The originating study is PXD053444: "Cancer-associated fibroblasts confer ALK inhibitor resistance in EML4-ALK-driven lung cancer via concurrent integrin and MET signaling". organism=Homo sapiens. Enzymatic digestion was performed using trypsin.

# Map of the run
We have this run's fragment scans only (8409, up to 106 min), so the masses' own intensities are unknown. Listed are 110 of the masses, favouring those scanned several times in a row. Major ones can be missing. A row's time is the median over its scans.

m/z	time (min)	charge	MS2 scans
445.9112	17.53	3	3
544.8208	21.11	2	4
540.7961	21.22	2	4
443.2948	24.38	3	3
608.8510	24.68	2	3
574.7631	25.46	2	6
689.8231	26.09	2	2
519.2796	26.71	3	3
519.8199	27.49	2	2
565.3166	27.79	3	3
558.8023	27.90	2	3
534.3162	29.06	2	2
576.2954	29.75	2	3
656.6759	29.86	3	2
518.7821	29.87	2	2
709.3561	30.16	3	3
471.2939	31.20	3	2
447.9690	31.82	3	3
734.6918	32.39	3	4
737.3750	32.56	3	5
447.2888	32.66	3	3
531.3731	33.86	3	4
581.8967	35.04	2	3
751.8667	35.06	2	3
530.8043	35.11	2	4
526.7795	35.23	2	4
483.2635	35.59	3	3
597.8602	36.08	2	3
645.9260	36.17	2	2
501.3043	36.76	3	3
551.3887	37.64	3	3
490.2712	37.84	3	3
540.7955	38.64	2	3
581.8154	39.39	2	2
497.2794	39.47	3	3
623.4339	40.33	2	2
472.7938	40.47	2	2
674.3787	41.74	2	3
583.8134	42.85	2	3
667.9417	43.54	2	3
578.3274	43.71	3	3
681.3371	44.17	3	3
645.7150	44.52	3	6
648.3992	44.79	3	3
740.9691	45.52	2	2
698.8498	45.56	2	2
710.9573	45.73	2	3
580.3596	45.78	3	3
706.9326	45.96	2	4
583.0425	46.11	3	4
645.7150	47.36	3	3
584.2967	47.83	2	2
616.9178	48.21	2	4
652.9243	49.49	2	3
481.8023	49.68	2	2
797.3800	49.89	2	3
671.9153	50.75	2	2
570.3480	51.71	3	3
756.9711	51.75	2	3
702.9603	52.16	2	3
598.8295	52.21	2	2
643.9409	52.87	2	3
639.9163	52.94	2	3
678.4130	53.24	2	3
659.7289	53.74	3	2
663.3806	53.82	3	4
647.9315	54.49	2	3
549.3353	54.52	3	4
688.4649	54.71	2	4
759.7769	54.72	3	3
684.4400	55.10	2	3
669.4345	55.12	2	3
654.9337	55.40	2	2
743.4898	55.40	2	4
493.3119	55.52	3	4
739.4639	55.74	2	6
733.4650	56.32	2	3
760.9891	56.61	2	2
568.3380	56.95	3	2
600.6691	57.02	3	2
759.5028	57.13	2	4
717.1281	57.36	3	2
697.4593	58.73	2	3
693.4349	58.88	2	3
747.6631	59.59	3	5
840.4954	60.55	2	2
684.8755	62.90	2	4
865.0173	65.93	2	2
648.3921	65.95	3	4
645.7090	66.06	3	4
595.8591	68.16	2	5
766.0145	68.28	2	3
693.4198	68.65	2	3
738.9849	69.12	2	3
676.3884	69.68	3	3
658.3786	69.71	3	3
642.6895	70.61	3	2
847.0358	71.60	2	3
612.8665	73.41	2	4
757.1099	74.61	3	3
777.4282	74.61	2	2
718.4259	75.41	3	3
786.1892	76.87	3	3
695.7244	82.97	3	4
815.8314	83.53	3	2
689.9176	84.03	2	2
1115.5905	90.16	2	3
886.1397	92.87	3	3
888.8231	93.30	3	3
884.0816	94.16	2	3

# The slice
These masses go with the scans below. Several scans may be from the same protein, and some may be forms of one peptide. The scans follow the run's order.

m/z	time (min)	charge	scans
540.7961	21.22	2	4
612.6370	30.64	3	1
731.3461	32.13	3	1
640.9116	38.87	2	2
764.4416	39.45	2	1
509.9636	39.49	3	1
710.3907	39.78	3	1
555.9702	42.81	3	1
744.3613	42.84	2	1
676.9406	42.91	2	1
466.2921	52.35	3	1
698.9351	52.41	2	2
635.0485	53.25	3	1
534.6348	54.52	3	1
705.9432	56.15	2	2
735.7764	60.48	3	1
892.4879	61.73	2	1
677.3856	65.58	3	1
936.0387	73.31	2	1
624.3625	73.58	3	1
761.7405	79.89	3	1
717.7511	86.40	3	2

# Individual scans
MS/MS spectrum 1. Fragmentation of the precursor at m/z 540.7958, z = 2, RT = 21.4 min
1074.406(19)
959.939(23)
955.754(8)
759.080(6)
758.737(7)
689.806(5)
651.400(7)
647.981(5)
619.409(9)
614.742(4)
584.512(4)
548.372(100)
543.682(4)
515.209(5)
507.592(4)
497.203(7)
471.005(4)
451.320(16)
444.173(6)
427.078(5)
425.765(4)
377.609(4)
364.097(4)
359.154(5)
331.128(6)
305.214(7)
Proposed peptides: unknown

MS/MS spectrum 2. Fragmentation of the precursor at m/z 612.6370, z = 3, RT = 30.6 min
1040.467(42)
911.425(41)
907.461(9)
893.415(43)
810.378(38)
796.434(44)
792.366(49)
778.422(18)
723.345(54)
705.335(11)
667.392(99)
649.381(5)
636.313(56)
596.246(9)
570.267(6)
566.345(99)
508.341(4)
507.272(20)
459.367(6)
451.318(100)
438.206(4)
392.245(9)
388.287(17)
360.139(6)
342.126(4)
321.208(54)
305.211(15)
Proposed peptides:
- [+304.2071]-SDESSTEETDK[+304.2071] | 99%
Protein: THO complex subunit 2 (THOC2, Q8NI27)
Identified fragments:
305.211	cleaved tag
342.126	int TEE-H2O
360.139	int TEE
392.245	b1
451.318	y1
507.272	b2
566.345	y2
636.313	b3
649.381	y3-H2O
667.392	y3
705.335	b4-H2O
723.345	b4
778.422	y4-H2O
792.366	b5-H2O
796.434	y4
810.378	b5
893.415	b6-H2O
907.461	y5-H2O
911.425	b6
1040.467	b7

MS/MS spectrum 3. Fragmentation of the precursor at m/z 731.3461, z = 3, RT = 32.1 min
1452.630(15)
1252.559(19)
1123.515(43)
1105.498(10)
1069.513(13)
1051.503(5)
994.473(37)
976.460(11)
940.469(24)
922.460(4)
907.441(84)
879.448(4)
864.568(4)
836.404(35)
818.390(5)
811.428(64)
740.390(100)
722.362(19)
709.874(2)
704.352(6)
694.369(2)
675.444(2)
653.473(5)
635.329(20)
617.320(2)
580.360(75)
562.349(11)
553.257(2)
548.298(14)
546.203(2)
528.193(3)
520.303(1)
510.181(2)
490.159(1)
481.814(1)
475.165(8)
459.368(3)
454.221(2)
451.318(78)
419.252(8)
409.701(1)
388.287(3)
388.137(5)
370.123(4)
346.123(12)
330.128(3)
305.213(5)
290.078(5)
Proposed peptides:
- [+304.2071]-NESSNASEEEAC[+57.0215]EK[+304.2071] | 99%
Protein: Ran-binding protein 3 (RANBP3, Q9H6Z4)
Identified fragments:
290.078	int C[+57.0215]E
305.213	cleaved tag
330.128	int EEA
346.123	int SEE
370.123	int EEE-H2O
388.137	int EEE
419.252	b1
451.318	y1
475.165	int SEEE
490.159	int EEAC[+57.0215]
520.303	a2
548.298	b2
562.349	y2-H2O
580.360	y2
617.320	b3-H2O
635.329	b3
694.369	a4
704.352	b4-H2O
722.362	b4
740.390	y3
811.428	y4
818.390	b5-H2O
836.404	b5
879.448	a6
907.441	b6
922.460	y5-H2O
940.469	y5
976.460	b7-H2O
994.473	b7
1051.503	y6-H2O
1069.513	y6
1105.498	b8-H2O
1123.515	b8
1252.559	b9
1452.630	b11

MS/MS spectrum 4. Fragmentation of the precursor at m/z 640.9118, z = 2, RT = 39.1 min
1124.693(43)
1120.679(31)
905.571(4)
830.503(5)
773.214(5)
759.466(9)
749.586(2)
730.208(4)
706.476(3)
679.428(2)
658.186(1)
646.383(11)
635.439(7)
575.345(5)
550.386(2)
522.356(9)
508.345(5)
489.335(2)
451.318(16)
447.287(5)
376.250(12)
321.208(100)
Proposed peptides:
- [+304.2071]-AAQALAK[+304.2071] | 99%
Protein: Protein unc-45 homolog A (UNC45A, Q9H3U1)
Identified fragments:
376.250	b1
447.287	b2
451.318	y1
522.356	y2
575.345	b3
635.439	y3
646.383	b4
706.476	y4
759.466	b5
830.503	b6
905.571	y6

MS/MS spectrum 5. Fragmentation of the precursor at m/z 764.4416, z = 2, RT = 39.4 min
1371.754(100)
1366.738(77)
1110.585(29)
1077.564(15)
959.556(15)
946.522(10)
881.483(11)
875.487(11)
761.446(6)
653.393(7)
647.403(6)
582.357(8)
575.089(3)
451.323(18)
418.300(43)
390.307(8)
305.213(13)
Proposed peptides:
- [+304.2071]-ITQNNAMK[+304.2071] | 99%
Protein: U1 small nuclear ribonucleoprotein A (SNRPA, P09012)
Identified fragments:
305.213	cleaved tag
390.307	a1
418.300	b1
451.323	y1
582.357	y2
647.403	b3
653.393	y3
761.446	b4
875.487	b5
881.483	y5
946.522	b6
1077.564	b7
1110.585	y7

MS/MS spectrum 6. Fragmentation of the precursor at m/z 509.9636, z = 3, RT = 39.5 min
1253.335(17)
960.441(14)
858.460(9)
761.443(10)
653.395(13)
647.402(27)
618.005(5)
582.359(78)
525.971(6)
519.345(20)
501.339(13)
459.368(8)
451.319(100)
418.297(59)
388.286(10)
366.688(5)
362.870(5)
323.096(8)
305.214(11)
The same neutral mass as scan 5, at another charge and at about the same time. Shared peaks include scan 5's b1, b3, b4, y1, y2 and y3.
Proposed peptides:
- [+304.2071]-ITQNNAMK[+304.2071] | 99%
Protein: U1 small nuclear ribonucleoprotein A (SNRPA, P09012)
Identified fragments:
305.214	cleaved tag
418.297	b1
451.319	y1
501.339	b2-H2O
519.345	b2
582.359	y2
647.402	b3
653.395	y3
761.443	b4
858.460	b5-NH3

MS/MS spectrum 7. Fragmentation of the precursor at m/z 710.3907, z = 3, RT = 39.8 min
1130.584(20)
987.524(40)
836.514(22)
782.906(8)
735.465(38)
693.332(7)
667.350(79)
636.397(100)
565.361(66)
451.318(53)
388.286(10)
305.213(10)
Proposed peptides:
- [+304.2071]-QRYSYQYTVANK[+304.2071] | 99%
Protein: Endoplasmic reticulum-Golgi intermediate compartment protein 1 (ERGIC1, Q969X5)
Identified fragments:
305.213	cleaved tag
451.318	y1
565.361	y2
636.397	y3
735.465	y4
782.906	b10^2
836.514	y5
1130.584	b6

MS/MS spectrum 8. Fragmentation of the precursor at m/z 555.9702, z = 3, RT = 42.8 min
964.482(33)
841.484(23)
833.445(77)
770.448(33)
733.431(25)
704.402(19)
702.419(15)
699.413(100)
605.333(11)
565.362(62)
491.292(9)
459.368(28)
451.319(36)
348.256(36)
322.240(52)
Proposed peptides:
- [+304.2071]-WGGVEMHNK[+304.2071] | 99%
Protein: Hexokinase-2 (HK2, P52789)
Identified fragments:
451.319	y1
491.292	b1
565.362	y2
605.333	b3
702.419	y3
704.402	b4
833.445	b5
964.482	b6

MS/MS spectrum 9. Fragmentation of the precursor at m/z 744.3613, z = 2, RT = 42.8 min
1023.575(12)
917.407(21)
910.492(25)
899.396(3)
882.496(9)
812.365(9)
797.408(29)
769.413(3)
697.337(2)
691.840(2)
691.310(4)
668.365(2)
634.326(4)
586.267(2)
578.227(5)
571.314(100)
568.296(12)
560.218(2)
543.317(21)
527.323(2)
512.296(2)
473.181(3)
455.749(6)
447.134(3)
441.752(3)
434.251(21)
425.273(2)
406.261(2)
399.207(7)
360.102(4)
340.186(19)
Proposed peptides:
- [+304.2071]-EHPEILDEDS | 99%
Protein: Probable tRNA(His) guanylyltransferase (THG1L, Q9NWX6)
Identified fragments:
340.186	int PEI
360.102	int DED
406.261	a1
434.251	b1
447.134	y4-H2O
455.749	b5^2
512.296	b6^2
543.317	a2
560.218	y5-H2O
568.296	int PEILD
571.314	b2
578.227	y5
634.326	b8^2
668.365	b3
691.310	y6
691.840	b9^2
697.337	int PEILDE
769.413	a4
797.408	b4
882.496	a5
899.396	y8-H2O
910.492	b5
917.407	y8
1023.575	b6

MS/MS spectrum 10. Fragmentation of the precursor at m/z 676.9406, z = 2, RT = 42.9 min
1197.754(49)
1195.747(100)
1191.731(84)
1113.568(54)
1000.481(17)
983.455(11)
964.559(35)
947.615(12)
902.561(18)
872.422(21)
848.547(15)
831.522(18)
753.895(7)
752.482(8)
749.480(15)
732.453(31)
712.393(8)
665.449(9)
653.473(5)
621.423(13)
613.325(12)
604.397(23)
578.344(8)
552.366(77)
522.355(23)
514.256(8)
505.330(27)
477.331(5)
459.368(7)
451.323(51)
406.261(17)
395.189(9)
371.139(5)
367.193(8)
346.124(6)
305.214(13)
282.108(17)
Proposed peptides:
- [+304.2071]-TVVQVAK[+304.2071] | 99%
Protein: Chitinase domain-containing protein 1 (CHID1, Q9BWS9)
Identified fragments:
305.214	cleaved tag
406.261	b1
451.323	y1
477.331	a2
505.330	b2
522.355	y2
604.397	b3
621.423	y3
732.453	b4
749.480	y4
831.522	b5
848.547	y5
902.561	b6
947.615	y6

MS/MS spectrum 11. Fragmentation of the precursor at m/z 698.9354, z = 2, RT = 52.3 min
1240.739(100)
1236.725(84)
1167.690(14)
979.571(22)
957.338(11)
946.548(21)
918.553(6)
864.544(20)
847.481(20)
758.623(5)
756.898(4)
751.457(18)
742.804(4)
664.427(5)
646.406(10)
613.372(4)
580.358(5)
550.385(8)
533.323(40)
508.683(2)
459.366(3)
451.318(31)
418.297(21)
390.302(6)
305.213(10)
Proposed peptides:
- [+304.2071]-LDISNVK[+304.2071] | 55%
- [+304.2071]-IDISNVK[+304.2071] | 40%
Protein: ATP-dependent RNA helicase DDX3X (DDX3X, O00571) (or a close relative)
Identified fragments, taking the likeliest candidate:
305.213	cleaved tag
390.302	a1
418.297	b1
451.318	y1
533.323	b2
550.385	y2
646.406	b3
664.427	y3
751.457	y4
847.481	b5
864.544	y5
918.553	a6
946.548	b6
979.571	y6

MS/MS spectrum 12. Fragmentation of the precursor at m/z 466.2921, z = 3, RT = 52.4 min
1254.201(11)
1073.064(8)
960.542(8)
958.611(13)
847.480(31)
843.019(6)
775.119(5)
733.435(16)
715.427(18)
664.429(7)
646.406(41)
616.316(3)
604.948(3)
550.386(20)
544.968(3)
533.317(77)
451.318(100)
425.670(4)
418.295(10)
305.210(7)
Proposed peptides:
- [+304.2071]-LDISNVK[+304.2071] | 55%
- [+304.2071]-IDISNVK[+304.2071] | 40%
Protein: ATP-dependent RNA helicase DDX3X (DDX3X, O00571) (or a close relative)
Identified fragments, taking the likeliest candidate:
305.210	cleaved tag
418.295	b1
451.318	y1
550.386	y2
646.406	b3
664.429	y3
715.427	b4-H2O
733.435	b4
847.480	b5

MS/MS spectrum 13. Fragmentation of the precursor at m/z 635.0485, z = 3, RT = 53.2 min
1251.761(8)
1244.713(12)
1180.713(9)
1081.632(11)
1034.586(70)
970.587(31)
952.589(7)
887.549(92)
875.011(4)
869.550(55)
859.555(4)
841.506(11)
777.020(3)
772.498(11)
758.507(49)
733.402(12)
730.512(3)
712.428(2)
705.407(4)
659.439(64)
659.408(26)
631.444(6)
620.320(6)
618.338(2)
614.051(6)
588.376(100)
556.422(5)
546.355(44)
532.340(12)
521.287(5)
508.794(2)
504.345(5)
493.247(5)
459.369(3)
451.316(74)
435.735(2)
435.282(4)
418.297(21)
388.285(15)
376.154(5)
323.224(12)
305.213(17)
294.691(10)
Proposed peptides:
- [+304.2071]-LQIVEM[+15.9949]PLAHK[+304.2071] | 99%
Protein: Serpin H1 (SERPINH1, P50454)
Identified fragments:
294.691	y2^2
305.213	cleaved tag
376.154	int VEM[+15.9949]
418.297	b1
435.282	y5^2
451.316	y1
508.794	y6^2
546.355	b2
588.376	y2
631.444	a3
659.408	y3
659.439	b3
730.512	a4
758.507	b4
772.498	y4
859.555	a5
869.550	y5
887.549	b5
952.589	y6-CH4SO
970.587	b6-CH4SO
1034.586	b6
1081.632	y7-CH4SO
1244.713	b8
1251.761	b9-CH4SO

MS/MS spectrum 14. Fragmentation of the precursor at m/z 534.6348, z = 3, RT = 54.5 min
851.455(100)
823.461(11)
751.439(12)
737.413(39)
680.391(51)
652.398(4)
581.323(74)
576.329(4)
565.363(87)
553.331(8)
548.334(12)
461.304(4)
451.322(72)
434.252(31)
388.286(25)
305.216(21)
Proposed peptides:
- [+304.2071]-EFVGNWNK[+304.2071] | 99%
Protein: Lactadherin (MFGE8, Q08431)
Identified fragments:
305.216	cleaved tag
434.252	b1
451.322	y1
548.334	y2-NH3
553.331	a2
565.363	y2
581.323	b2
652.398	a3
680.391	b3
737.413	b4
751.439	y3
823.461	a5
851.455	b5

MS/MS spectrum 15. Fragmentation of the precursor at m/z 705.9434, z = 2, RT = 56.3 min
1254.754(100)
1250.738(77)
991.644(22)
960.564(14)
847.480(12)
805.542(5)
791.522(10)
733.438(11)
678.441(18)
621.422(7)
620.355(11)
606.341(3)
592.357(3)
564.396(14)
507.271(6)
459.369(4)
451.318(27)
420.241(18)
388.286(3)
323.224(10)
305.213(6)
Proposed peptides:
- [+304.2071]-DSLINLK[+304.2071] | 99%
Protein: CDGSH iron-sulfur domain-containing protein 2 (CISD2, Q8N5K1)
Identified fragments:
305.213	cleaved tag
420.241	b1
451.318	y1
507.271	b2
564.396	y2
592.357	a3
620.355	b3
678.441	y3
733.438	b4
791.522	y4
847.480	b5
960.564	b6
991.644	y6

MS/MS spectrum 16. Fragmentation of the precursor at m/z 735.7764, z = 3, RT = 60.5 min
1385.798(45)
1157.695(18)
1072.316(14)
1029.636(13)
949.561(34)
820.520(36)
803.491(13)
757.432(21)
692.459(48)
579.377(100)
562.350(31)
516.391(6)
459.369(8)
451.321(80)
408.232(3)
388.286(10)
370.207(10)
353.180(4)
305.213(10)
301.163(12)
Proposed peptides:
- [+304.2071]-VRQLVEQVEQIQK[+304.2071] | 99%
Protein: Transmembrane emp24 domain-containing protein 9 (TMED9, Q9BVK6)
Identified fragments:
305.213	cleaved tag
370.207	int QIQ
451.321	y1
562.350	y2-NH3
579.377	y2
692.459	y3
757.432	b10^2
803.491	y4-NH3
820.520	y4
949.561	y5
1029.636	b6
1157.695	b7
1385.798	b9

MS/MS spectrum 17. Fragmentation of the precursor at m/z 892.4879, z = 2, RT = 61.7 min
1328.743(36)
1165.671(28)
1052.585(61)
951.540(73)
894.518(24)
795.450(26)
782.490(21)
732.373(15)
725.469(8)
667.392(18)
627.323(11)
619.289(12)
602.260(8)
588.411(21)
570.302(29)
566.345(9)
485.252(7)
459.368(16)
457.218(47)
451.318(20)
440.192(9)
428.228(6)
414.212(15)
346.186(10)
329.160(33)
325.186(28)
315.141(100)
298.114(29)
Proposed peptides:
- NPLMYLTGVQTDK[+304.2071] | 90%
Protein: Integrin alpha-2 (ITGA2, P17301)
Identified fragments:
325.186	b3
451.318	y1
566.345	y2
602.260	b5-NH3
619.289	b5
667.392	y3
732.373	b6
795.450	y4
894.518	y5
951.540	y6
1052.585	y7
1165.671	y8
1328.743	y9

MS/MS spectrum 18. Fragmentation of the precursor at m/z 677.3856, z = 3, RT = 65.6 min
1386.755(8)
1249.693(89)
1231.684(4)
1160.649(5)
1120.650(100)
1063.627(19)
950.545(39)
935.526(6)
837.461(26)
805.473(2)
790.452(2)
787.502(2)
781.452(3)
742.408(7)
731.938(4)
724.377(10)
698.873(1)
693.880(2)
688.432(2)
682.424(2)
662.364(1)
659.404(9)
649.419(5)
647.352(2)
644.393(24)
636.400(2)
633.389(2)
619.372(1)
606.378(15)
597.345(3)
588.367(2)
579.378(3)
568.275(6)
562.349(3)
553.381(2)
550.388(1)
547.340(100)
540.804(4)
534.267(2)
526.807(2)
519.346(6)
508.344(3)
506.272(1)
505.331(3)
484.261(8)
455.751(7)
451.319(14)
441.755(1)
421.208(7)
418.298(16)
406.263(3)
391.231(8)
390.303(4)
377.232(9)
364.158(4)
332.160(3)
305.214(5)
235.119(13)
Proposed peptides:
- [+304.2071]-LEPHEGLLLRFPYAA | 99%
Protein: Amino acid transporter heavy chain SLC3A2 (SLC3A2, P08195)
Identified fragments:
235.119	int PH
305.214	cleaved tag
332.160	int PYA
390.303	a1
391.231	b4^2
418.298	b1
421.208	y4
455.751	b5^2
484.261	b6^2
519.346	a2
534.267	int PHEGL
540.804	b7^2
547.340	b2
568.275	y5
597.345	b8^2
644.393	b3
647.352	int PHEGLL
693.880	y12^2
724.377	y6
731.938	b10^2
742.408	y13^2
781.452	b4
805.473	b11^2
837.461	y7
935.526	b13^2
950.545	y8
1063.627	y9
1120.650	y10
1231.684	y11-H2O
1249.693	y11
1386.755	y12

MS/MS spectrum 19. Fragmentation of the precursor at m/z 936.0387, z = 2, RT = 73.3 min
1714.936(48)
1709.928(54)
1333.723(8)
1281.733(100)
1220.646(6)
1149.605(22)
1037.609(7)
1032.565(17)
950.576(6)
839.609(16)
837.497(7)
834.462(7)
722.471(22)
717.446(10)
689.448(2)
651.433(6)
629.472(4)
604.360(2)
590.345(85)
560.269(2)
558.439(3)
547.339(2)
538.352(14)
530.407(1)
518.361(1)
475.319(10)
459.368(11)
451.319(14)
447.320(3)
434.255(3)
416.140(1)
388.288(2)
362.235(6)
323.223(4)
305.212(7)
Proposed peptides:
- [+304.2071]-GIDPFSLDALSK[+304.2071] | 99%
Protein: T-complex protein 1 subunit zeta (CCT6A, P40227)
Identified fragments:
305.212	cleaved tag
362.235	b1
447.320	a2
451.319	y1
475.319	b2
538.352	y2
560.269	int PFSLD
590.345	b3
651.433	y3
722.471	y4
834.462	b5
837.497	y5
950.576	y6
1037.609	y7
1149.605	b8
1220.646	b9
1281.733	y9
1333.723	b10

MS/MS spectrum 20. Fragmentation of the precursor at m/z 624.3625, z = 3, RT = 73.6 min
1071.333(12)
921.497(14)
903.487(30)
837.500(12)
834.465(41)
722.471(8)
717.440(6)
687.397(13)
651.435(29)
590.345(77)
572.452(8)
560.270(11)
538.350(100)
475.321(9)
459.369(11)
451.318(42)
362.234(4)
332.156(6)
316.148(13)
Same neutral mass as scan 19, at another charge and at about the same time. Shared peaks include scan 19's b2, b3, b5, y1, y2, y3, y4 and y5.
Proposed peptides:
- [+304.2071]-GIDPFSLDALSK[+304.2071] | 99%
Protein: T-complex protein 1 subunit zeta (CCT6A, P40227)
Identified fragments:
316.148	int SLD
362.234	b1
451.318	y1
475.321	b2
538.350	y2
560.270	int PFSLD
590.345	b3
651.435	y3
687.397	b4
722.471	y4
834.465	b5
837.500	y5
903.487	b6-H2O
921.497	b6

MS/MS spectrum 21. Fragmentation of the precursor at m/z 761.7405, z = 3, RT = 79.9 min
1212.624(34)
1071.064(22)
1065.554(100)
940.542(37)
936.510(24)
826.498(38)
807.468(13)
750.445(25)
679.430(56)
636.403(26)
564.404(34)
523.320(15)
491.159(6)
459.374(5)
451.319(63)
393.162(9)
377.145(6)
Proposed peptides:
- [+304.2071]-FALNGEEFMNFDLK[+304.2071] | 90%
Protein: IgG receptor FcRn large subunit p51 (FCGRT, P55899)
Identified fragments:
377.145	int NFD
393.162	int FMN
451.319	y1
523.320	b2
564.404	y2
636.403	b3
679.430	y3
750.445	b4
807.468	b5
826.498	y4
936.510	b6
940.542	y5
1065.554	b7
1212.624	b8

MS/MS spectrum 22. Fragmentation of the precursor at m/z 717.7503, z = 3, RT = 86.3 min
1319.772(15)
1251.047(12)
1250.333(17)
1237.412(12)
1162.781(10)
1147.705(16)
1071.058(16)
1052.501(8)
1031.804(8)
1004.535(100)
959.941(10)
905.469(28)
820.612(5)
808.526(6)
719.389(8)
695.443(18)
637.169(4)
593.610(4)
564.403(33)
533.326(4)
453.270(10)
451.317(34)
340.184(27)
Proposed peptides:
- [+304.2071]-LDEGWVPLEIMIK[+304.2071] | 99%
Protein: Lupus La protein (SSB, P05455)
Identified fragments:
340.184	int PLE
451.317	y1
453.270	int PLEI
533.326	b2
564.403	y2
695.443	y3
719.389	b4
808.526	y4
905.469	b5
1004.535	b6
1147.705	y7

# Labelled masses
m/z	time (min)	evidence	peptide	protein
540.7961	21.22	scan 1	unassigned	-
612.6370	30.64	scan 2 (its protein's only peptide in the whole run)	[+304.2071]-SDESSTEETDK[+304.2071]	THOC2 (rests on one peptide)
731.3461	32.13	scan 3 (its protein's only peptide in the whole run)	[+304.2071]-NESSNASEEEAC[+57.0215]EK[+304.2071]	RANBP3 (rests on one peptide)
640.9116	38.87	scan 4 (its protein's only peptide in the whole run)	[+304.2071]-AAQALAK[+304.2071]	UNC45A (rests on one peptide)
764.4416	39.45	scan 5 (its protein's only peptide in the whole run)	[+304.2071]-ITQNNAMK[+304.2071]	SNRPA (rests on one peptide)
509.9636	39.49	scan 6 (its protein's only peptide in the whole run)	[+304.2071]-ITQNNAMK[+304.2071]	SNRPA (rests on one peptide)
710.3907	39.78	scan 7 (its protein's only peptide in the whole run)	[+304.2071]-QRYSYQYTVANK[+304.2071]	ERGIC1 (rests on one peptide)
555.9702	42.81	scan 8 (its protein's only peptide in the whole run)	[+304.2071]-WGGVEMHNK[+304.2071]	HK2 (rests on one peptide)
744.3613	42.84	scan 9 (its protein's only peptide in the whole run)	[+304.2071]-EHPEILDEDS	THG1L (rests on one peptide)
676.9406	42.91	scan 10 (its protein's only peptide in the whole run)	[+304.2071]-TVVQVAK[+304.2071]	CHID1 (rests on one peptide)
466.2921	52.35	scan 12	[+304.2071]-LDISNVK[+304.2071] (I or L uncertain)	DDX3X (or a close relative)
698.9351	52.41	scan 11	[+304.2071]-LDISNVK[+304.2071] (I or L uncertain)	DDX3X (or a close relative)
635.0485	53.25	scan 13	[+304.2071]-LQIVEM[+15.9949]PLAHK[+304.2071]	SERPINH1
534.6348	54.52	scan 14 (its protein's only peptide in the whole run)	[+304.2071]-EFVGNWNK[+304.2071]	MFGE8 (rests on one peptide)
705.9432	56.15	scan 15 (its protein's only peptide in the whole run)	[+304.2071]-DSLINLK[+304.2071]	CISD2 (rests on one peptide)
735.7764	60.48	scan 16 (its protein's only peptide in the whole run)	[+304.2071]-VRQLVEQVEQIQK[+304.2071]	TMED9 (rests on one peptide)
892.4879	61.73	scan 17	NPLMYLTGVQTDK[+304.2071]	ITGA2
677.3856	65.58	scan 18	[+304.2071]-LEPHEGLLLRFPYAA	SLC3A2
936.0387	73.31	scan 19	[+304.2071]-GIDPFSLDALSK[+304.2071]	CCT6A
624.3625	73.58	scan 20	[+304.2071]-GIDPFSLDALSK[+304.2071]	CCT6A
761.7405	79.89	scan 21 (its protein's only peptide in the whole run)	[+304.2071]-FALNGEEFMNFDLK[+304.2071]	FCGRT (rests on one peptide)
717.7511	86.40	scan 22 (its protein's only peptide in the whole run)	[+304.2071]-LDEGWVPLEIMIK[+304.2071]	SSB (rests on one peptide)